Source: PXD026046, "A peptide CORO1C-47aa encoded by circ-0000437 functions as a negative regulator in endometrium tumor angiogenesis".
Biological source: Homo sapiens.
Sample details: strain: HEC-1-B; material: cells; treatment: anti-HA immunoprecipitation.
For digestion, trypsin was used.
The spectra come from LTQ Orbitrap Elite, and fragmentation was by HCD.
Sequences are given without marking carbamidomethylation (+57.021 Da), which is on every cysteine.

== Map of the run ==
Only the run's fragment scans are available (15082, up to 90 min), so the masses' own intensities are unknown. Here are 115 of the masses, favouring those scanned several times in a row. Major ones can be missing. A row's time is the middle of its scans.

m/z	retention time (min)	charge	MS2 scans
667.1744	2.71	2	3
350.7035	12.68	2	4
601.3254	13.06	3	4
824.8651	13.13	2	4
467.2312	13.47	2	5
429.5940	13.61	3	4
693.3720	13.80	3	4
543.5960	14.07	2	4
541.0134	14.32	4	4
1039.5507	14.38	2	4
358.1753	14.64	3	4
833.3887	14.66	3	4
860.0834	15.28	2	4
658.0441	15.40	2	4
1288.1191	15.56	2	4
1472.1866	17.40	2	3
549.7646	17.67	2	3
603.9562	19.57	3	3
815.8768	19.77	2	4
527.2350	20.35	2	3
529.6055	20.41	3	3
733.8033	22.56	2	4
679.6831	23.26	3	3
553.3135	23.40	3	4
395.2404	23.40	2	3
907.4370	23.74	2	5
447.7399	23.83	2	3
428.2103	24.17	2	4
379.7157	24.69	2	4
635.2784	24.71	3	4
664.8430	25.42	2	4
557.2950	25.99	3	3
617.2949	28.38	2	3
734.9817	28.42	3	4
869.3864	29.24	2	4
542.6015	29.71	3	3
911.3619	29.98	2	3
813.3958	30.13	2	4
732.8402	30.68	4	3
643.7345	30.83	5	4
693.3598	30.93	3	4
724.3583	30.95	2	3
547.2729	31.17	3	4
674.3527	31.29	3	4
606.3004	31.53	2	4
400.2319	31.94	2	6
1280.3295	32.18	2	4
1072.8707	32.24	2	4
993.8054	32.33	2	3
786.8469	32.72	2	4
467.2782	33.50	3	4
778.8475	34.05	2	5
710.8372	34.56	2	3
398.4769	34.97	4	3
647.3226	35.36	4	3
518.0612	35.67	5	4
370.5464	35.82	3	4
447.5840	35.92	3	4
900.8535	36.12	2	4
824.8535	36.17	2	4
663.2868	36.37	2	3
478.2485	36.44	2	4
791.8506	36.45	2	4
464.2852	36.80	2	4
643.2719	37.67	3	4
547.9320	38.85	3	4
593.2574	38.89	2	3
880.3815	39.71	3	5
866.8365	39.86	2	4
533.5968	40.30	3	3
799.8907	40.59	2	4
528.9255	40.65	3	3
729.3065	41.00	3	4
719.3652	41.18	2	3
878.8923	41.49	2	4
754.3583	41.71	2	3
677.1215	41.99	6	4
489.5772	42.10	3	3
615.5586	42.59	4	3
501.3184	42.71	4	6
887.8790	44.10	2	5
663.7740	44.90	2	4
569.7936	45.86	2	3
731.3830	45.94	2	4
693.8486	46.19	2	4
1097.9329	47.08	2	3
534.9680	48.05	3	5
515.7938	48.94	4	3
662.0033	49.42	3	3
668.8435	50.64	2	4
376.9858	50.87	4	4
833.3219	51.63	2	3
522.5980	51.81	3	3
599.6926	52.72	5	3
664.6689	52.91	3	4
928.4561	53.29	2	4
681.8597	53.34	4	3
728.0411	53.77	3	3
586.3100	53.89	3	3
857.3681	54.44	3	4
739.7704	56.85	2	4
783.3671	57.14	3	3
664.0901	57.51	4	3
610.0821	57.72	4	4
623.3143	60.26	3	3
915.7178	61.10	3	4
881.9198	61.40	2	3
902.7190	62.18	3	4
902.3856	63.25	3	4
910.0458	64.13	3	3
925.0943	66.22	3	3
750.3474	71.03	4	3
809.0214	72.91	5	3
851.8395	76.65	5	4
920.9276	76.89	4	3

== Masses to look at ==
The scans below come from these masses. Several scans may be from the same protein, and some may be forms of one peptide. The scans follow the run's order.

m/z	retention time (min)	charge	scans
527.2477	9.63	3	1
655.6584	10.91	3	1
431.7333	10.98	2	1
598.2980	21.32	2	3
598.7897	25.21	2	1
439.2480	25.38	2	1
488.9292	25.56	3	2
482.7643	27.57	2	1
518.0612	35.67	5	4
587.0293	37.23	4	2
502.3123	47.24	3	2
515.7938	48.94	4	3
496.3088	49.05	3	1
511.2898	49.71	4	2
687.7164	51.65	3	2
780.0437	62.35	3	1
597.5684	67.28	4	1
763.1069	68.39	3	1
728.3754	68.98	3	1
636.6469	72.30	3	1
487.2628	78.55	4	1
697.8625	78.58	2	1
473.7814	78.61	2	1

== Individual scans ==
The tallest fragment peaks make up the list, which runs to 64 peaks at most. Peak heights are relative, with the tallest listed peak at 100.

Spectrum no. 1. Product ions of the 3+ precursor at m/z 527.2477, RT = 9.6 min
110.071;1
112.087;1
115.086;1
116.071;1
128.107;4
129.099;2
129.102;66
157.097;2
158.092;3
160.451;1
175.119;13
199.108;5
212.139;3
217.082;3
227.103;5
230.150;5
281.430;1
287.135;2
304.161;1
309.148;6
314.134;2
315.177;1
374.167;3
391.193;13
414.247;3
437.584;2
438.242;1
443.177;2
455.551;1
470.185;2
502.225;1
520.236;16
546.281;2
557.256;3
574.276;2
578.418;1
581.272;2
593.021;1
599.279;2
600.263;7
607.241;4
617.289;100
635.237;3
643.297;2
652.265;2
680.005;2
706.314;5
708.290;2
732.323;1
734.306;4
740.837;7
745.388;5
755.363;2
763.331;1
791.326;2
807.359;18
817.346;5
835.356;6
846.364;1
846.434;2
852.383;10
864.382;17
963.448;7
Potential peptides: {"VGTRCCTKPESER": "secure, 99%"}
What each peak is: [(175.119, "y1 +R"), (304.161, "y2 +E"), (391.193, "y3 +S"), (520.236, "y4 +E"), (617.289, "y5 +P"), (309.148, "y5^2"), (745.388, "y6 +K"), (846.434, "y7 +T"), (740.837, "y12^2"), (157.097, "b2 +VG"), (414.247, "b4 +TR"), (574.276, "b5 +C"), (734.306, "b6 +C"), (835.356, "b7 +T"), (963.448, "b8 +K"), (158.092, "y1-NH3"), (287.135, "y2-NH3"), (374.167, "y3-NH3"), (502.225, "y4-H2O"), (599.279, "y5-H2O"), (600.263, "y5-NH3"), (732.323, "y12-NH3^2"), (557.256, "b5-NH3"), (817.346, "b7-H2O"), (129.102, "a2"), (230.150, "a3"), (546.281, "a5"), (706.314, "a6"), (807.359, "a7"), (199.108, "int. PE-CO"), (217.082, "int. ES"), (227.103, "int. PE"), (314.134, "int. PES"), (315.177, "int. GTR"), (443.177, "int. PESE"), (112.087, "imm R-NH3")]

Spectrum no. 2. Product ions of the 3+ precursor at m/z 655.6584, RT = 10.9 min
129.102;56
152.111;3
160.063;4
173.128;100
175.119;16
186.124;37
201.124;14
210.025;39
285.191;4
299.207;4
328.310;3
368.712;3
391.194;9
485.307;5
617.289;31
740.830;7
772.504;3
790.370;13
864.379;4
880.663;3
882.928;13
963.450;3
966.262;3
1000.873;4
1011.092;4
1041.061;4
Against scan 1, this peptide measures about 385.23 Da heavier. Recurring here: that scan's y1, y3, y5 and y12^2.
Potential peptides: {"SLGKVGTRCCTKPESER": "probable, 90%"}
What each peak is: [(175.119, "y1 +R"), (391.194, "y3 +SE"), (617.289, "y5 +PE"), (740.830, "y12^2"), (790.370, "y13^2 +V"), (882.928, "y15^2 +GK"), (201.124, "b2 +SL"), (485.307, "b5 +GKV"), (173.128, "a2"), (186.124, "int. GK"), (285.191, "int. GKV"), (299.207, "int. LGK")]

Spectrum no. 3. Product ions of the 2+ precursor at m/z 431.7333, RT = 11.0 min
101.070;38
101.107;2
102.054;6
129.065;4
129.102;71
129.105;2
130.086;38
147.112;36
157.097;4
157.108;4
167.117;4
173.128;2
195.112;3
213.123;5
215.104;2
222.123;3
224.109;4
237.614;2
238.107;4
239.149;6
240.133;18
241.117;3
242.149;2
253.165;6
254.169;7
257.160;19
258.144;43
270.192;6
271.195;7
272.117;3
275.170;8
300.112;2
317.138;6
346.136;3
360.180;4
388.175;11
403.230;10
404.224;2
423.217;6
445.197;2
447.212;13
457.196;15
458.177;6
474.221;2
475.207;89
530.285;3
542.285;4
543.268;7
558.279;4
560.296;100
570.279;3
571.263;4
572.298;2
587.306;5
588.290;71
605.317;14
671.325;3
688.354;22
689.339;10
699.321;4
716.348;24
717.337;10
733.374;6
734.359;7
Potential peptides: {"RCASIQK": "secure, 98%"}
What each peak is: [(147.112, "y1 +K"), (275.170, "y2 +Q"), (317.138, "b2 +RC"), (388.175, "b3 +A"), (475.207, "b4 +S"), (238.107, "b4^2"), (588.290, "b5 +I"), (716.348, "b6 +Q"), (129.102, "y1-H2O"), (130.086, "y1-NH3"), (257.160, "y2-H2O"), (258.144, "y2-NH3"), (300.112, "b2-NH3"), (457.196, "b4-H2O"), (458.177, "b4-NH3"), (570.279, "b5-H2O"), (571.263, "b5-NH3"), (699.321, "b6-NH3"), (360.180, "a3"), (447.212, "a4"), (560.296, "a5"), (688.354, "a6"), (423.217, "parent-NH3^2"), (242.149, "int. IQ"), (101.070, "imm Q"), (101.107, "imm K")]

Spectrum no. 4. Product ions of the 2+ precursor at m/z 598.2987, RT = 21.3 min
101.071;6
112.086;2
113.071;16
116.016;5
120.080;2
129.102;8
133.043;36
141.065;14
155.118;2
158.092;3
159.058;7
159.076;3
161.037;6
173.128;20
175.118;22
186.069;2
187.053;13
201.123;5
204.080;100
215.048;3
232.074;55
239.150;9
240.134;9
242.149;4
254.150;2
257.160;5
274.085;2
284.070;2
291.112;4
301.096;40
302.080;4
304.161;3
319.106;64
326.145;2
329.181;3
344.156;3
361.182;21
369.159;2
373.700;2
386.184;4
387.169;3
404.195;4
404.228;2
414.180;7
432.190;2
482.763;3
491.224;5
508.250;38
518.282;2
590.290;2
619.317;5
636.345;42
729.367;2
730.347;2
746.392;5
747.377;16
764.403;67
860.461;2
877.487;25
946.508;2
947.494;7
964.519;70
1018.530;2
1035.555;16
Potential peptides: {"CASLQKFGER": "uncertain, 50%", "CASIQKFGER": "uncertain, 50%"}
Mass alone cannot separate the I and L versions.
What each peak is (first sequence): [(175.118, "y1 +R"), (304.161, "y2 +E"), (361.182, "y3 +G"), (508.250, "y4 +F"), (636.345, "y5 +K"), (764.403, "y6 +Q"), (877.487, "y7 +L"), (964.519, "y8 +S"), (482.763, "y8^2"), (1035.555, "y9 +A"), (518.282, "y9^2"), (232.074, "b2 +CA"), (319.106, "b3 +S"), (432.190, "b4 +L"), (158.092, "y1-NH3"), (344.156, "y3-NH3"), (491.224, "y4-NH3"), (619.317, "y5-NH3"), (746.392, "y6-H2O"), (747.377, "y6-NH3"), (373.700, "y6-H2O^2"), (860.461, "y7-NH3"), (946.508, "y8-H2O"), (947.494, "y8-NH3"), (1018.530, "y9-NH3"), (301.096, "b3-H2O"), (414.180, "b4-H2O"), (133.043, "a1"), (204.080, "a2"), (291.112, "a3"), (404.195, "a4"), (141.065, "int. AS-H2O"), (159.076, "int. AS"), (173.128, "int. SL-CO"), (201.123, "int. SL"), (242.149, "int. LQ"), (257.160, "int. QK"), (329.181, "int. SLQ"), (404.228, "int. QKF"), (101.071, "imm Q"), (112.086, "imm R-NH3"), (120.080, "imm F")]

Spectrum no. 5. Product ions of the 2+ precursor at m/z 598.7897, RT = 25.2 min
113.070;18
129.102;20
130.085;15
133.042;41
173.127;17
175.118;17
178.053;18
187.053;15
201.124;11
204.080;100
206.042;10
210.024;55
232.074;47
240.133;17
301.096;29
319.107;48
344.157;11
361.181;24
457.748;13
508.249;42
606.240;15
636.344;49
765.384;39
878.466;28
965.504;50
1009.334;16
Potential peptides: {"CASLQ[Deamidated]KFGER": "uncertain, 50%", "CASIQ[Deamidated]KFGER": "uncertain, 50%"}
Mass alone cannot separate the I and L versions.
What each peak is (first sequence): [(175.118, "y1 +R"), (361.181, "y3 +GE"), (508.249, "y4 +F"), (636.344, "y5 +K"), (765.384, "y6 +Q[Deamidated]"), (878.466, "y7 +L"), (965.504, "y8 +S"), (232.074, "b2 +CA"), (319.107, "b3 +S"), (344.157, "y3-NH3"), (301.096, "b3-H2O"), (133.042, "a1"), (204.080, "a2"), (173.127, "int. SL-CO"), (201.124, "int. SL")]

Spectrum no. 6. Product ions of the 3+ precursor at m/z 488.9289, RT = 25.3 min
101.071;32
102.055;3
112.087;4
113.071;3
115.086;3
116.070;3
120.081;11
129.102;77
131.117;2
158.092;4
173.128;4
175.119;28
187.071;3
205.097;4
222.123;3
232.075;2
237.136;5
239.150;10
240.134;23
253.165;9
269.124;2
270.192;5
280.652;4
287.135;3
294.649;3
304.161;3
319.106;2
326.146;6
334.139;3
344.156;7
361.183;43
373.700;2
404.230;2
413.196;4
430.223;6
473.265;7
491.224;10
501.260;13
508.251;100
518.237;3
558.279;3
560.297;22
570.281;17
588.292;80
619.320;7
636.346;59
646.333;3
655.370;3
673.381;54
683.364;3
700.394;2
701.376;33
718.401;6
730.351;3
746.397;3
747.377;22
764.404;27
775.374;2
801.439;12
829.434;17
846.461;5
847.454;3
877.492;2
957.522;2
Potential peptides: {"LRCASIQKFGER": "secure, 99%"}
What each peak is: [(175.119, "y1 +R"), (304.161, "y2 +E"), (361.183, "y3 +G"), (508.251, "y4 +F"), (636.346, "y5 +K"), (764.404, "y6 +Q"), (877.492, "y7 +I"), (270.192, "b2 +LR"), (430.223, "b3 +C"), (501.260, "b4 +A"), (588.292, "b5 +S"), (294.649, "b5^2"), (701.376, "b6 +I"), (829.434, "b7 +Q"), (957.522, "b8 +K"), (158.092, "y1-NH3"), (287.135, "y2-NH3"), (344.156, "y3-NH3"), (491.224, "y4-NH3"), (619.320, "y5-NH3"), (746.397, "y6-H2O"), (747.377, "y6-NH3"), (373.700, "y6-H2O^2"), (253.165, "b2-NH3"), (413.196, "b3-NH3"), (570.281, "b5-H2O"), (683.364, "b6-H2O"), (473.265, "a4"), (560.297, "a5"), (673.381, "a6"), (801.439, "a7"), (187.071, "int. GE"), (205.097, "int. FG"), (232.075, "int. CA"), (319.106, "int. CAS"), (334.139, "int. FGE"), (404.230, "int. QKF"), (101.071, "imm Q"), (102.055, "imm E"), (112.087, "imm R-NH3"), (120.081, "imm F")]

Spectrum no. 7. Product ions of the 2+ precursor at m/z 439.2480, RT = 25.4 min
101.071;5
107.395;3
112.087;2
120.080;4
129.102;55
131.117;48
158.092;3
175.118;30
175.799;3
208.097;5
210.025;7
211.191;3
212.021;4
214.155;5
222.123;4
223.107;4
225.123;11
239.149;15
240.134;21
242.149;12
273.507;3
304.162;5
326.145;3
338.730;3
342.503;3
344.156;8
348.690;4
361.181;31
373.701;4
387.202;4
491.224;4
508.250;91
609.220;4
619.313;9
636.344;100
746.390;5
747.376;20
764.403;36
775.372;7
Potential peptides: {"LQKFGER": "uncertain, 50%", "IQKFGER": "uncertain, 50%"}
Mass alone cannot separate the I and L versions.
What each peak is (first sequence): [(175.118, "y1 +R"), (304.162, "y2 +E"), (361.181, "y3 +G"), (508.250, "y4 +F"), (636.344, "y5 +K"), (764.403, "y6 +Q"), (242.149, "b2 +LQ"), (158.092, "y1-NH3"), (344.156, "y3-NH3"), (491.224, "y4-NH3"), (619.313, "y5-NH3"), (746.390, "y6-H2O"), (747.376, "y6-NH3"), (373.701, "y6-H2O^2"), (225.123, "b2-NH3"), (214.155, "a2"), (101.071, "imm Q"), (112.087, "imm R-NH3"), (120.080, "imm F")]

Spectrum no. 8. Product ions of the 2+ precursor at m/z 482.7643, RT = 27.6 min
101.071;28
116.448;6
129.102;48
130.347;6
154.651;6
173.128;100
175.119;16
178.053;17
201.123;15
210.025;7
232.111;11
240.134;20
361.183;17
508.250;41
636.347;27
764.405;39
Potential peptides: {"SLQKFGER": "uncertain, 50%", "SIQKFGER": "uncertain, 50%"}
Mass alone cannot separate the I and L versions.
What each peak is (first sequence): [(175.119, "y1 +R"), (361.183, "y3 +GE"), (508.250, "y4 +F"), (636.347, "y5 +K"), (764.405, "y6 +Q"), (201.123, "b2 +SL"), (173.128, "a2"), (101.071, "imm Q")]

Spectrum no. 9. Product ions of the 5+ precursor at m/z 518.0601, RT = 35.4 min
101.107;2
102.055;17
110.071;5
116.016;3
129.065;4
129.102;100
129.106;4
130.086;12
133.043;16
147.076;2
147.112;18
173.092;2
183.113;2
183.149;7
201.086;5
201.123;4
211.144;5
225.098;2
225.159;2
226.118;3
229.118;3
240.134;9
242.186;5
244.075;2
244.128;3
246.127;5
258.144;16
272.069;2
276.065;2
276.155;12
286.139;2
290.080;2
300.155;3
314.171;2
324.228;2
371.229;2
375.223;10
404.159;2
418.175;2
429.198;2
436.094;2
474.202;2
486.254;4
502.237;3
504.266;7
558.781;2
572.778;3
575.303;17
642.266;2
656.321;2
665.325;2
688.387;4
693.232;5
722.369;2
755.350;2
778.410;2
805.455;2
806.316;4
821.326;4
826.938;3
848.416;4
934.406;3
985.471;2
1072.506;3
Potential peptides: {"LKECCDKPLLEKSHCIAEVEK": "secure, 99%"}
What each peak is: [(147.112, "y1 +K"), (276.155, "y2 +E"), (375.223, "y3 +V"), (504.266, "y4 +E"), (575.303, "y5 +A"), (688.387, "y6 +I"), (848.416, "y7 +C"), (985.471, "y8 +H"), (1072.506, "y9 +S"), (665.325, "y11^2 +EK"), (778.410, "y13^2 +LL"), (826.938, "y14^2 +P"), (242.186, "b2 +LK"), (371.229, "b3 +E"), (806.316, "b6 +CCD"), (934.406, "b7 +K"), (572.778, "b9^2 +PL"), (129.102, "y1-H2O"), (130.086, "y1-NH3"), (258.144, "y2-H2O"), (486.254, "y4-H2O"), (656.321, "y11-H2O^2"), (225.159, "b2-NH3"), (300.155, "int. AEV"), (314.171, "int. IAE"), (324.228, "int. PLL"), (404.159, "int. CDK"), (418.175, "int. KEC"), (429.198, "int. AEVE"), (436.094, "int. CCD"), (474.202, "int. CIAE"), (101.107, "imm K"), (102.055, "imm E"), (110.071, "imm H"), (133.043, "imm C(cam)")]

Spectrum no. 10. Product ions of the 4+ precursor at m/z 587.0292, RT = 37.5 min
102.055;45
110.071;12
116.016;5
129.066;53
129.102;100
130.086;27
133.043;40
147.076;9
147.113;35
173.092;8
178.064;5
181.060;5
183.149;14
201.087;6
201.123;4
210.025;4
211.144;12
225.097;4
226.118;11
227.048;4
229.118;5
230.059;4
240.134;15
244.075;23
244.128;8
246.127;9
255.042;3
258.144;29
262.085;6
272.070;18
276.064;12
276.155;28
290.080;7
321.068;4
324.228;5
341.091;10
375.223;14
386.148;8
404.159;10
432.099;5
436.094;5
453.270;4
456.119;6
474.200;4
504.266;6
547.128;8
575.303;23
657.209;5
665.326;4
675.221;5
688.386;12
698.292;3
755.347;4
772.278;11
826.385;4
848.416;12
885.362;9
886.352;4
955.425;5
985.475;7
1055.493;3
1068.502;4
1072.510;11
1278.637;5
Relative to scan 9, the neutral mass is about 241.18 Da lighter. The peaks in common include scan 9's y3, y4, y5, y6, y7, y8, y9 and y11^2.
Potential peptides: {"ECCDKPLLEKSHCIAEVEK": "secure, 99%"}
What each peak is: [(147.113, "y1 +K"), (276.155, "y2 +E"), (375.223, "y3 +V"), (504.266, "y4 +E"), (575.303, "y5 +A"), (688.386, "y6 +I"), (848.416, "y7 +C"), (985.475, "y8 +H"), (1072.510, "y9 +S"), (665.326, "y11^2 +EK"), (290.080, "b2 +EC"), (129.102, "y1-H2O"), (130.086, "y1-NH3"), (258.144, "y2-H2O"), (272.070, "b2-H2O"), (432.099, "b3-H2O"), (547.128, "b4-H2O"), (675.221, "b5-H2O"), (772.278, "b6-H2O"), (885.362, "b7-H2O"), (102.055, "a1"), (262.085, "a2"), (173.092, "int. AE-CO"), (183.149, "int. PL-CO"), (201.087, "int. AE"), (201.123, "int. EV-CO"), (211.144, "int. PL"), (225.097, "int. SH"), (229.118, "int. EV"), (244.128, "int. DK"), (276.064, "int. CD"), (321.068, "int. CC"), (324.228, "int. PLL"), (404.159, "int. CDK"), (436.094, "int. CCD"), (453.270, "int. PLLE"), (474.200, "int. CIAE"), (110.071, "imm H"), (133.043, "imm C(cam)")]

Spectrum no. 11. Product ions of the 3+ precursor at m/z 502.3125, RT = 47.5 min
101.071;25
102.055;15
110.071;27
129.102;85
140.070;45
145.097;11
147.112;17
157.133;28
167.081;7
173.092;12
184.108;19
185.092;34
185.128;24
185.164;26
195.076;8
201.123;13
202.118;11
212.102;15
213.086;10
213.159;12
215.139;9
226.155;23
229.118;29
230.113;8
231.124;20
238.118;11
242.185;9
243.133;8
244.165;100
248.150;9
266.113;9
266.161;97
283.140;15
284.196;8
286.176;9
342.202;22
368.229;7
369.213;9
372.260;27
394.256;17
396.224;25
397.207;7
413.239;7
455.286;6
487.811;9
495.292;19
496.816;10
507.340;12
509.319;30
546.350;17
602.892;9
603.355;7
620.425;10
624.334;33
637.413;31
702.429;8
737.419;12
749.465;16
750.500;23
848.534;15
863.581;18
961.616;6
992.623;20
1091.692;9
Potential peptides: {"QTALVELLKHKPK": "secure, 99%"}
What each peak is: [(147.112, "y1 +K"), (244.165, "y2 +P"), (372.260, "y3 +K"), (509.319, "y4 +H"), (637.413, "y5 +K"), (750.500, "y6 +L"), (863.581, "y7 +L"), (992.623, "y8 +E"), (496.816, "y8^2"), (1091.692, "y9 +V"), (546.350, "y9^2"), (602.892, "y10^2 +L"), (230.113, "b2 +QT"), (129.102, "y1-H2O"), (226.155, "y2-H2O"), (487.811, "y8-H2O^2"), (212.102, "b2-H2O"), (213.086, "b2-NH3"), (283.140, "b3-H2O"), (396.224, "b4-H2O"), (397.207, "b4-NH3"), (495.292, "b5-H2O"), (624.334, "b6-H2O"), (737.419, "b7-H2O"), (101.071, "a1"), (202.118, "a2"), (145.097, "int. TA-CO"), (157.133, "int. AL-CO"), (173.092, "int. TA"), (185.128, "int. AL"), (185.164, "int. LV-CO"), (201.123, "int. VE-CO"), (213.159, "int. LV"), (215.139, "int. EL-CO"), (229.118, "int. VE"), (242.185, "int. LK"), (243.133, "int. EL"), (266.161, "int. KH"), (284.196, "int. ALV"), (286.176, "int. TAL"), (342.202, "int. LVE"), (394.256, "int. KHK"), (413.239, "int. ALVE"), (455.286, "int. LVEL"), (507.340, "int. LKHK"), (102.055, "imm E"), (110.071, "imm H")]

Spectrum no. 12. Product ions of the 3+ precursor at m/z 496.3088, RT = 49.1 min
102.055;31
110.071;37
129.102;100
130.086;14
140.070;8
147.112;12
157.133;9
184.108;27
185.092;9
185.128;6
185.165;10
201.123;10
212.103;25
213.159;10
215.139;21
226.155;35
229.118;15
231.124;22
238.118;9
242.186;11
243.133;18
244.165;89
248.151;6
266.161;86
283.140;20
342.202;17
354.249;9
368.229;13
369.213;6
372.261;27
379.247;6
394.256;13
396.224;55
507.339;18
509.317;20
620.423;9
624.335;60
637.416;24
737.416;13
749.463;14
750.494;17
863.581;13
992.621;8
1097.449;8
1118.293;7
Against scan 11, the neutral mass is about 18.01 Da lighter. Recurring here: that scan's y1, y2, y3, y4, y5, y6, y7 and y8. Shifted by that mass: that scan's b2 to 212.103.
Potential peptides: {"QT[Dehydrated]ALVELLKHKPK": "favoured, 70%", "QTALVE[Dehydrated]LLKHKPK": "outside chance, 5%"}
The fragments leave the site open.
What each peak is (first sequence): [(147.112, "y1 +K"), (244.165, "y2 +P"), (372.261, "y3 +K"), (509.317, "y4 +H"), (637.416, "y5 +K"), (750.494, "y6 +L"), (863.581, "y7 +L"), (992.621, "y8 +E"), (212.103, "b2 +QT[Dehydrated]"), (283.140, "b3 +A"), (396.224, "b4 +L"), (624.335, "b6 +VE"), (737.416, "b7 +L"), (129.102, "y1-H2O"), (130.086, "y1-NH3"), (226.155, "y2-H2O"), (354.249, "y3-H2O"), (184.108, "a2"), (368.229, "a4"), (157.133, "int. AL-CO"), (185.128, "int. AL"), (185.165, "int. LV-CO"), (201.123, "int. VE-CO"), (213.159, "int. LV"), (215.139, "int. EL-CO"), (229.118, "int. VE"), (242.186, "int. LK"), (243.133, "int. EL"), (266.161, "int. KH"), (342.202, "int. LVE"), (379.247, "int. LKH"), (394.256, "int. KHK"), (507.339, "int. LKHK"), (102.055, "imm E"), (110.071, "imm H")]

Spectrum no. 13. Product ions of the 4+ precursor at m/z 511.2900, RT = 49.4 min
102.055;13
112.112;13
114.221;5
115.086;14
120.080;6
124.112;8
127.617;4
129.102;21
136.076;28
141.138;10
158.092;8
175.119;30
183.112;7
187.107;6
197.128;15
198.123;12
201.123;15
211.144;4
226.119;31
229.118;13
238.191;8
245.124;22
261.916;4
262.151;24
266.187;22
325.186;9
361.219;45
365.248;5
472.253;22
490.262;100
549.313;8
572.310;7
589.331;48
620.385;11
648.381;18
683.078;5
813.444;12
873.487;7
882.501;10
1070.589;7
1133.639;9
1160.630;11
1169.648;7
Potential peptides: {"YTRKVPQVSTPT[Dehydrated]LVEVSR": "favoured, 70%", "YTRKVPQVST[Dehydrated]PTLVEVSR": "outside chance, 10%", "YTRKVPQVS[Dehydrated]TPTLVEVSR": "outside chance, 5%"}
The fragments leave the site open.
What each peak is (first sequence): [(175.119, "y1 +R"), (262.151, "y2 +S"), (361.219, "y3 +V"), (490.262, "y4 +E"), (589.331, "y5 +V"), (882.501, "y8 +PT[Dehydrated]L"), (1070.589, "y10 +ST"), (1169.648, "y11 +V"), (549.313, "b4"), (648.381, "b5 +V"), (873.487, "b7 +PQ"), (1160.630, "b10 +VST"), (158.092, "y1-NH3"), (245.124, "y2-NH3"), (472.253, "y4-H2O"), (572.310, "y5-NH3"), (620.385, "a5"), (187.107, "int. VS"), (197.128, "int. VP"), (198.123, "int. PQ-CO"), (201.123, "int. VE-CO"), (226.119, "int. PQ"), (229.118, "int. VE"), (325.186, "int. VPQ"), (102.055, "imm E"), (136.076, "imm Y")]

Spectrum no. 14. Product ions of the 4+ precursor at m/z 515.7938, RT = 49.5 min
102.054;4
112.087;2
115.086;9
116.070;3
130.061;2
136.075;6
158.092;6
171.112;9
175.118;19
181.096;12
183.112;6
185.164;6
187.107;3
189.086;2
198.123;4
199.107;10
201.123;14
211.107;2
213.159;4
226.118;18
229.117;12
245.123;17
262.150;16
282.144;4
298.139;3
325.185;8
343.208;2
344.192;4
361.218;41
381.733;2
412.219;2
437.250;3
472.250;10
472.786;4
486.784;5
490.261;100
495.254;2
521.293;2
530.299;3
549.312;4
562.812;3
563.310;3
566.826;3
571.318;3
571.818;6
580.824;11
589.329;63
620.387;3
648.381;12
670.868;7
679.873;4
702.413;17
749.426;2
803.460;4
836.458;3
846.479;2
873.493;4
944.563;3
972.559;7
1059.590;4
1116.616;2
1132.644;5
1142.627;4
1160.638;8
Potential peptides: {"YTRKVPQVSTPTLVEVSR": "secure, 99%"}
What each peak is: [(175.118, "y1 +R"), (262.150, "y2 +S"), (361.218, "y3 +V"), (490.261, "y4 +E"), (589.329, "y5 +V"), (702.413, "y6 +L"), (803.460, "y7 +T"), (549.312, "b4"), (648.381, "b5 +V"), (873.493, "b7 +PQ"), (437.250, "b7^2"), (972.559, "b8 +V"), (486.784, "b8^2"), (1059.590, "b9 +S"), (530.299, "b9^2"), (1160.638, "b10 +T"), (580.824, "b10^2"), (679.873, "b12^2 +PT"), (158.092, "y1-NH3"), (245.123, "y2-NH3"), (343.208, "y3-H2O"), (344.192, "y3-NH3"), (472.250, "y4-H2O"), (571.318, "y5-H2O"), (521.293, "b9-H2O^2"), (1142.627, "b10-H2O"), (571.818, "b10-H2O^2"), (670.868, "b12-H2O^2"), (620.387, "a5"), (944.563, "a8"), (1132.644, "a10"), (171.112, "int. TP-CO"), (181.096, "int. TP-H2O"), (185.164, "int. LV-CO"), (187.107, "int. VS"), (189.086, "int. ST"), (198.123, "int. PQ-CO"), (199.107, "int. TP"), (201.123, "int. VE-CO"), (211.107, "int. VE-H2O"), (213.159, "int. LV"), (226.118, "int. PQ"), (229.117, "int. VE"), (325.185, "int. VPQ"), (412.219, "int. PQVS"), (102.054, "imm E"), (112.087, "imm R-NH3"), (136.075, "imm Y")]

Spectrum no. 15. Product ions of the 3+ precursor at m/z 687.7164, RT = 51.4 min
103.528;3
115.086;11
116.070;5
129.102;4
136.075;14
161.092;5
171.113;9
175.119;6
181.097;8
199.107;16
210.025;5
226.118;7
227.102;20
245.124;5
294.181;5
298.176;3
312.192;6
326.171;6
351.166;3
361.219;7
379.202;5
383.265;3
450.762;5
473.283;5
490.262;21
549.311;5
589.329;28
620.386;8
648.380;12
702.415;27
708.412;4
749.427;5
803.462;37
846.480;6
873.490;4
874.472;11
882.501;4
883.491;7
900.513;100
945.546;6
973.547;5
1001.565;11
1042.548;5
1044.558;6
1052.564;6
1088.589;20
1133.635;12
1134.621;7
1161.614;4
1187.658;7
Compared with scan 14, this peptide measures about 0.98 Da heavier. Shared peaks include scan 14's b4, b5, y1, y3, y4, y5, y6 and y7. Moved by the same mass: scan 14's b7 to 874.472, b8 to 973.547, b10 to 1161.614.
Potential peptides: {"YTRKVPQ[Deamidated]VSTPTLVEVSR": "probable, 95%"}
What each peak is: [(175.119, "y1 +R"), (361.219, "y3 +VS"), (490.262, "y4 +E"), (589.329, "y5 +V"), (702.415, "y6 +L"), (803.462, "y7 +T"), (900.513, "y8 +P"), (450.762, "y8^2"), (1001.565, "y9 +T"), (1088.589, "y10 +S"), (1187.658, "y11 +V"), (549.311, "b4"), (648.380, "b5 +V"), (874.472, "b7 +PQ[Deamidated]"), (973.547, "b8 +V"), (1161.614, "b10 +ST"), (245.124, "y2-NH3"), (882.501, "y8-H2O"), (883.491, "y8-NH3"), (620.386, "a5"), (846.480, "a7"), (945.546, "a8"), (1133.635, "a10"), (171.113, "int. TP-CO"), (181.097, "int. TP-H2O"), (199.107, "int. TP"), (227.102, "int. PQ[Deamidated]"), (294.181, "int. PTL-H2O"), (312.192, "int. PTL"), (326.171, "int. VPQ[Deamidated]"), (136.075, "imm Y")]

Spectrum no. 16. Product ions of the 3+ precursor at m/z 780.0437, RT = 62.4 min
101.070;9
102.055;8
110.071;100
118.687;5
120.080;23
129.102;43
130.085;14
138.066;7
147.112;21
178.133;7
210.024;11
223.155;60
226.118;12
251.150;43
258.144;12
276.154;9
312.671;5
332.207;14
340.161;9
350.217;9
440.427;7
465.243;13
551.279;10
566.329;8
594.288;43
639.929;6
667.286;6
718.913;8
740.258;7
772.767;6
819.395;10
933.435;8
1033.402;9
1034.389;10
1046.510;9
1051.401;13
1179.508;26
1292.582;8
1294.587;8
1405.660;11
Potential peptides: {"HLVDEPQNLIKQN[Ammonia-loss]CDQFEK": "uncertain, 55%", "HLVDEPQNLIKQ[Ammonia-loss]NCDQFEK": "outside chance, 20%"}
The fragments leave the site open.
What each peak is (first sequence): [(147.112, "y1 +K"), (276.154, "y2 +E"), (551.279, "y4 +QF"), (1051.401, "y8"), (1179.508, "y9 +K"), (1292.582, "y10 +I"), (1405.660, "y11 +L"), (251.150, "b2 +HL"), (350.217, "b3 +V"), (465.243, "b4 +D"), (594.288, "b5 +E"), (819.395, "b7 +PQ"), (933.435, "b8 +N"), (1046.510, "b9 +L"), (129.102, "y1-H2O"), (130.085, "y1-NH3"), (258.144, "y2-H2O"), (1033.402, "y8-H2O"), (1034.389, "y8-NH3"), (332.207, "b3-H2O"), (223.155, "a2"), (226.118, "int. PQ"), (340.161, "int. PQN"), (566.329, "int. PQNLI"), (101.070, "imm Q"), (102.055, "imm E"), (110.071, "imm H"), (120.080, "imm F")]

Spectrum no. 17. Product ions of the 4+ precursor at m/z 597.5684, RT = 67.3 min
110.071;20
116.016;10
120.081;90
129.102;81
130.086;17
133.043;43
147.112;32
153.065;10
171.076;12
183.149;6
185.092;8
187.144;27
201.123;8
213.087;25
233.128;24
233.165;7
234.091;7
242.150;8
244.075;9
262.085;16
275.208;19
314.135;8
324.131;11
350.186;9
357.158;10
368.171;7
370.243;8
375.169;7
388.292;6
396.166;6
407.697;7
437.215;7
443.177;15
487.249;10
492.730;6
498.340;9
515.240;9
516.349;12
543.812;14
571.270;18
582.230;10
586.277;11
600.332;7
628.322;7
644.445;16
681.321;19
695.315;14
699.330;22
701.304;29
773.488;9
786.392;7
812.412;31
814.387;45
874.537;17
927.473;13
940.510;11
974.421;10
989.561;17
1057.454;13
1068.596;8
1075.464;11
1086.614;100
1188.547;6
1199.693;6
Potential peptides: {"LFT[Dehydrated]FHADICTLPDTEKQIKK": "favoured, 65%", "LFTFHAD[Dehydrated]ICTLPDTEKQIKK": "outside chance, 15%"}
The fragments leave the site open.
What each peak is (first sequence): [(147.112, "y1 +K"), (275.208, "y2 +K"), (388.292, "y3 +I"), (516.349, "y4 +Q"), (644.445, "y5 +K"), (773.488, "y6 +E"), (874.537, "y7 +T"), (989.561, "y8 +D"), (1086.614, "y9 +P"), (543.812, "y9^2"), (1199.693, "y10 +L"), (628.322, "b5"), (350.186, "b6^2 +A"), (814.387, "b7 +D"), (407.697, "b7^2"), (927.473, "b8 +I"), (1188.547, "b10 +CT"), (129.102, "y1-H2O"), (130.086, "y1-NH3"), (498.340, "y4-H2O"), (1068.596, "y9-H2O"), (233.165, "a2"), (600.332, "a5"), (786.392, "a7"), (185.092, "int. PD-CO"), (213.087, "int. PD"), (234.091, "int. CT-CO"), (242.150, "int. QI"), (244.075, "int. CT-H2O"), (262.085, "int. CT"), (314.135, "int. PDT"), (324.131, "int. HAD"), (357.158, "int. ICT-H2O"), (368.171, "int. T[Dehydrated]FH"), (370.243, "int. KQI"), (375.169, "int. ICT"), (437.215, "int. HADI"), (443.177, "int. PDTE"), (487.249, "int. TEKQ"), (515.240, "int. FT[Dehydrated]FH"), (571.270, "int. PDTEK"), (699.330, "int. PDTEKQ"), (110.071, "imm H"), (120.081, "imm F"), (133.043, "imm C(cam)")]

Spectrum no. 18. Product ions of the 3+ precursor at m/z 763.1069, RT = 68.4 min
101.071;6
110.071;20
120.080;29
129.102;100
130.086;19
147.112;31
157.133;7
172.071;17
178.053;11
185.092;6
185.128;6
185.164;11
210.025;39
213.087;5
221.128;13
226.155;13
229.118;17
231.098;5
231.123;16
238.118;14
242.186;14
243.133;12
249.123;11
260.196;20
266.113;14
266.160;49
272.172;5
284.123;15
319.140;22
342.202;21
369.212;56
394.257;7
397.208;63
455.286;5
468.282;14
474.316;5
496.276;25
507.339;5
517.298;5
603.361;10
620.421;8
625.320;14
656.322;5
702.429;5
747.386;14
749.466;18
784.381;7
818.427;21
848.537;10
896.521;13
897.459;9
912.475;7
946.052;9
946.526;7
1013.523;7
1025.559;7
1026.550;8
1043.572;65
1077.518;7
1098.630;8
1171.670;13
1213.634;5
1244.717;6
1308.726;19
Potential peptides: {"[Gln->pyro-Glu]-QTALVELLKHKPKATEEQLK": "secure, 99%"}
What each peak is: [(147.112, "y1 +K"), (260.196, "y2 +L"), (517.298, "y4 +EQ"), (747.386, "y6 +TE"), (818.427, "y7 +A"), (946.526, "y8 +K"), (1043.572, "y9 +P"), (1171.670, "y10 +K"), (1308.726, "y11 +H"), (896.521, "y15^2"), (946.052, "y16^2 +V"), (213.087, "b2 +[Gln->pyro-Glu]-QT"), (284.123, "b3 +A"), (397.208, "b4 +L"), (496.276, "b5 +V"), (625.320, "b6 +E"), (129.102, "y1-H2O"), (130.086, "y1-NH3"), (242.186, "y2-H2O"), (1025.559, "y9-H2O"), (1026.550, "y9-NH3"), (266.113, "b3-H2O"), (1098.630, "b10-H2O"), (185.092, "a2"), (369.212, "a4"), (468.282, "a5"), (157.133, "int. AL-CO"), (185.128, "int. AL"), (226.155, "int. KP"), (229.118, "int. VE"), (231.098, "int. TE"), (243.133, "int. EL"), (266.160, "int. KH"), (342.202, "int. LVE"), (394.257, "int. KHK"), (455.286, "int. LVEL"), (507.339, "int. LKHK"), (656.322, "int. PKATEE"), (101.071, "imm Q"), (110.071, "imm H")]

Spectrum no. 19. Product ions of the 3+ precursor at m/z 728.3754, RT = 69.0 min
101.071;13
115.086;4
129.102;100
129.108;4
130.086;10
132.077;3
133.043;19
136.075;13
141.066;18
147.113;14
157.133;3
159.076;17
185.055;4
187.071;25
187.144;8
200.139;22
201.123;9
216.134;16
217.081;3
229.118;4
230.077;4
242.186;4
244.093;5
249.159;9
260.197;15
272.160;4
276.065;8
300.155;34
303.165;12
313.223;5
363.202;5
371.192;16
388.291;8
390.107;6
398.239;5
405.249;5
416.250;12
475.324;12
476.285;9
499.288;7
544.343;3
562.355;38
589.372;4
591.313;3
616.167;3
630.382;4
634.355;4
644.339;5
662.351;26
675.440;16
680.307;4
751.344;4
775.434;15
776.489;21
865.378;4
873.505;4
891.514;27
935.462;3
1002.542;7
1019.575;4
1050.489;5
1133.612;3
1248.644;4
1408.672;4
Potential peptides: {"ADLAKYICDNQDTISSKLK": "secure, 99%"}
What each peak is: [(147.113, "y1 +K"), (260.197, "y2 +L"), (388.291, "y3 +K"), (475.324, "y4 +S"), (562.355, "y5 +S"), (675.440, "y6 +I"), (776.489, "y7 +T"), (891.514, "y8 +D"), (1019.575, "y9 +Q"), (1133.612, "y10 +N"), (1248.644, "y11 +D"), (1408.672, "y12 +C"), (187.071, "b2 +AD"), (300.155, "b3 +L"), (371.192, "b4 +A"), (499.288, "b5 +K"), (662.351, "b6 +Y"), (775.434, "b7 +I"), (935.462, "b8 +C"), (1050.489, "b9 +D"), (129.102, "y1-H2O"), (130.086, "y1-NH3"), (242.186, "y2-H2O"), (544.343, "y5-H2O"), (873.505, "y8-H2O"), (1002.542, "y9-NH3"), (644.339, "b6-H2O"), (159.076, "a2"), (272.160, "a3"), (634.355, "a6"), (200.139, "int. AK"), (201.123, "int. IS"), (216.134, "int. SK"), (217.081, "int. DT"), (229.118, "int. DL"), (230.077, "int. DN"), (244.093, "int. QD"), (276.065, "int. CD"), (303.165, "int. SSK"), (313.223, "int. LAK"), (363.202, "int. AKY"), (390.107, "int. CDN"), (405.249, "int. KYI"), (416.250, "int. ISSK"), (476.285, "int. LAKY"), (101.071, "imm Q"), (133.043, "imm C(cam)"), (136.075, "imm Y")]

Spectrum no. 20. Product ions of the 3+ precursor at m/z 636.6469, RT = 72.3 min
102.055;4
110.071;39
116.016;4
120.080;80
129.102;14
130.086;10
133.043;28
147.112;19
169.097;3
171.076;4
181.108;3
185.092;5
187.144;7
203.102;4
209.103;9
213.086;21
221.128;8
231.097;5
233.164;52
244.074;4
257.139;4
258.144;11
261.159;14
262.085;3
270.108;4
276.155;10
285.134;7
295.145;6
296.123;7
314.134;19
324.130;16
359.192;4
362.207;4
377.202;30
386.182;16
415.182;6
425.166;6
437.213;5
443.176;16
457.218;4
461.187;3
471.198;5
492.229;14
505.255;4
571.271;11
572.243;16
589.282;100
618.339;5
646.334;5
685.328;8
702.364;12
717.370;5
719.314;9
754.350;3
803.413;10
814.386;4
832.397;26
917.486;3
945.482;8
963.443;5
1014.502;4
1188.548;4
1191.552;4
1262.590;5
Potential peptides: {"LFTFHADICTLPDTEK": "secure, 99%"}
What each peak is: [(147.112, "y1 +K"), (276.155, "y2 +E"), (377.202, "y3 +T"), (492.229, "y4 +D"), (589.282, "y5 +P"), (295.145, "y5^2"), (702.364, "y6 +L"), (803.413, "y7 +T"), (963.443, "y8 +C"), (1191.552, "y10 +DI"), (1262.590, "y11 +A"), (261.159, "b2 +LF"), (362.207, "b3 +T"), (646.334, "b5 +FH"), (717.370, "b6 +A"), (359.192, "b6^2"), (832.397, "b7 +D"), (945.482, "b8 +I"), (129.102, "y1-H2O"), (130.086, "y1-NH3"), (258.144, "y2-H2O"), (571.271, "y5-H2O"), (814.386, "b7-H2O"), (1188.548, "b10-H2O"), (233.164, "a2"), (618.339, "a5"), (917.486, "a8"), (181.108, "int. HA-CO"), (185.092, "int. PD-CO"), (203.102, "int. TE-CO"), (209.103, "int. HA"), (213.086, "int. PD"), (231.097, "int. TE"), (244.074, "int. CT-H2O"), (257.139, "int. FH-CO"), (262.085, "int. CT"), (285.134, "int. FH"), (296.123, "int. PDT-H2O"), (314.134, "int. PDT"), (324.130, "int. HAD"), (386.182, "int. TFH"), (437.213, "int. HADI"), (443.176, "int. PDTE"), (457.218, "int. TFHA"), (471.198, "int. FHAD"), (102.055, "imm E"), (110.071, "imm H"), (120.080, "imm F"), (133.043, "imm C(cam)")]

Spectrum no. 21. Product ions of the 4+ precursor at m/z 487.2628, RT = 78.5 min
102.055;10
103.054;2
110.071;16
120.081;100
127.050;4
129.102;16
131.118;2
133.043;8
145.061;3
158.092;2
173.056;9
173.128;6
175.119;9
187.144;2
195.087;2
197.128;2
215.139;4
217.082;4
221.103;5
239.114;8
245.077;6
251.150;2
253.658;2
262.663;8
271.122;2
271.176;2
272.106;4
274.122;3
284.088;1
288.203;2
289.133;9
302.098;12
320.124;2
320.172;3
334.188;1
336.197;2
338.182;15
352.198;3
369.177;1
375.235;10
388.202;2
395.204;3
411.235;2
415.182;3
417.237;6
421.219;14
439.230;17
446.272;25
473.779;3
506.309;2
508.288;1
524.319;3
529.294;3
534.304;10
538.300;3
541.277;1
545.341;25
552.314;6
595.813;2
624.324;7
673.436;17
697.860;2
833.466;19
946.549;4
Potential peptides: {"SLHTLFGDELCKVASLR": "secure, 99%"}
What each peak is: [(175.119, "y1 +R"), (288.203, "y2 +L"), (375.235, "y3 +S"), (446.272, "y4 +A"), (545.341, "y5 +V"), (673.436, "y6 +K"), (833.466, "y7 +C"), (417.237, "y7^2"), (946.549, "y8 +L"), (473.779, "y8^2"), (538.300, "y9^2 +E"), (595.813, "y10^2 +D"), (624.324, "y11^2 +G"), (697.860, "y12^2 +F"), (338.182, "b3 +SLH"), (439.230, "b4 +T"), (552.314, "b5 +L"), (158.092, "y1-NH3"), (271.176, "y2-NH3"), (529.294, "y9-H2O^2"), (320.172, "b3-H2O"), (421.219, "b4-H2O"), (534.304, "b5-H2O"), (173.128, "a2"), (411.235, "a4"), (524.319, "a5"), (145.061, "int. GD-CO"), (173.056, "int. GD"), (187.144, "int. TL-CO"), (197.128, "int. TL-H2O"), (215.139, "int. TL"), (217.082, "int. DE-CO"), (221.103, "int. HT-H2O"), (239.114, "int. HT"), (245.077, "int. DE"), (251.150, "int. LH"), (274.122, "int. LC"), (284.088, "int. GDE-H2O"), (289.133, "int. CK"), (302.098, "int. GDE"), (320.124, "int. FGD"), (334.188, "int. LHT-H2O"), (352.198, "int. LHT"), (388.202, "int. CKV"), (415.182, "int. GDEL"), (102.055, "imm E"), (110.071, "imm H"), (120.081, "imm F"), (133.043, "imm C(cam)")]

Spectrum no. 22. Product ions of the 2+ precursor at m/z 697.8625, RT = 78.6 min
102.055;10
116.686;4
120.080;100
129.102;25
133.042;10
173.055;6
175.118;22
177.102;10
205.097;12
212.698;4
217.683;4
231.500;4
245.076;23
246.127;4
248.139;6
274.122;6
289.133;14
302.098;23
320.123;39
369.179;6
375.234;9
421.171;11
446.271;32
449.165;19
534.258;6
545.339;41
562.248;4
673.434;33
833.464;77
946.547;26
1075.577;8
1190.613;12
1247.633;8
Against scan 21, this peptide measures about 551.31 Da lighter. The peaks in common include that scan's y1, y3, y4, y5, y6, y7 and y8.
Potential peptides: {"FGDELCKVASLR": "secure, 99%"}
What each peak is: [(175.118, "y1 +R"), (375.234, "y3 +SL"), (446.271, "y4 +A"), (545.339, "y5 +V"), (673.434, "y6 +K"), (833.464, "y7 +C"), (946.547, "y8 +L"), (1190.613, "y10 +DE"), (1247.633, "y11 +G"), (205.097, "b2 +FG"), (320.123, "b3 +D"), (449.165, "b4 +E"), (562.248, "b5 +L"), (177.102, "a2"), (421.171, "a4"), (534.258, "a5"), (173.055, "int. GD"), (245.076, "int. DE"), (246.127, "int. LC-CO"), (274.122, "int. LC"), (289.133, "int. CK"), (302.098, "int. GDE"), (102.055, "imm E"), (120.080, "imm F"), (133.042, "imm C(cam)")]

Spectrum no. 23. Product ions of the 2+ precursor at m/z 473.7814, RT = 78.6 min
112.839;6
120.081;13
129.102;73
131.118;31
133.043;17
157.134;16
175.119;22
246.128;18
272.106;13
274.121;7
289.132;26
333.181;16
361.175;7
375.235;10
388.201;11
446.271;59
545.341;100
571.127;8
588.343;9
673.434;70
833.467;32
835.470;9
Compared with scan 22, the neutral mass is about 448.16 Da lighter. Recurring here: that scan's y1, y3, y4, y5, y6 and y7.
Potential peptides: {"LCKVASLR": "secure, 99%"}
What each peak is: [(175.119, "y1 +R"), (375.235, "y3 +SL"), (446.271, "y4 +A"), (545.341, "y5 +V"), (673.434, "y6 +K"), (833.467, "y7 +C"), (274.121, "b2 +LC"), (246.128, "a2"), (289.132, "int. CK"), (388.201, "int. CKV"), (133.043, "imm C(cam)")]

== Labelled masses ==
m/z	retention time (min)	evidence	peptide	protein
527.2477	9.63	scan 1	VGTRCCTKPESER	ALB of Bos taurus, a contaminant
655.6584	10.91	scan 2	SLGKVGTRCCTKPESER	ALB of Bos taurus, a contaminant
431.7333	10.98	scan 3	RCASIQK	ALB of Bos taurus, a contaminant
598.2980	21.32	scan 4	CASLQKFGER (I or L uncertain)	ALB of Bos taurus, a contaminant
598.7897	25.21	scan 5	CASLQ[Deamidated]KFGER (I or L uncertain)	ALB of Bos taurus, a contaminant
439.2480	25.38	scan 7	LQKFGER (I or L uncertain)	ALB of Bos taurus, a contaminant
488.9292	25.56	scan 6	LRCASIQKFGER	ALB of Bos taurus, a contaminant
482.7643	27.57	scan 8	SLQKFGER (I or L uncertain)	ALB of Bos taurus, a contaminant
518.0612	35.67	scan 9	LKECCDKPLLEKSHCIAEVEK	ALB of Bos taurus, a contaminant
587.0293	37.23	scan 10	ECCDKPLLEKSHCIAEVEK	ALB of Bos taurus, a contaminant
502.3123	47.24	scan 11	QTALVELLKHKPK	ALB of Bos taurus, a contaminant
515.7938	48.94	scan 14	YTRKVPQVSTPTLVEVSR	ALB of Bos taurus, a contaminant
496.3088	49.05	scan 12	QT[Dehydrated]ALVELLKHKPK (uncertain)	ALB of Bos taurus, a contaminant, if the peptide is right
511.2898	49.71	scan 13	YTRKVPQVSTPT[Dehydrated]LVEVSR (site uncertain)	ALB of Bos taurus, a contaminant
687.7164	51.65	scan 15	YTRKVPQ[Deamidated]VSTPTLVEVSR	ALB of Bos taurus, a contaminant
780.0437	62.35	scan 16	HLVDEPQNLIKQN[Ammonia-loss]CDQFEK (uncertain)	ALB of Bos taurus, a contaminant, if the peptide is right
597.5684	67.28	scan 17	LFT[Dehydrated]FHADICTLPDTEKQIKK (site uncertain)	ALB of Bos taurus, a contaminant
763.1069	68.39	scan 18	[Gln->pyro-Glu]-QTALVELLKHKPKATEEQLK	ALB of Bos taurus, a contaminant
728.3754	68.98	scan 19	ADLAKYICDNQDTISSKLK	ALB of Bos taurus, a contaminant
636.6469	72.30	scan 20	LFTFHADICTLPDTEK	ALB of Bos taurus, a contaminant
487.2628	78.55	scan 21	SLHTLFGDELCKVASLR	ALB of Bos taurus, a contaminant
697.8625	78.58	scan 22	FGDELCKVASLR	ALB of Bos taurus, a contaminant
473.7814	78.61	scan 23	LCKVASLR	ALB of Bos taurus, a contaminant

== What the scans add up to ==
- Scans 1, 2, 3, 4, 5, 6, 7, 8, 9, 10, 11, 13, 14, 15, 17, 18, 19, 20, 21, 22 and 23: 18 peptides of Albumin (ALB, P02769, Bos taurus), a common contaminant. These scans cover residues 89-105, 221-232, 281-318, 434-468 and 529-568 of its 607 residues. Scans 12 and 16 may belong here too.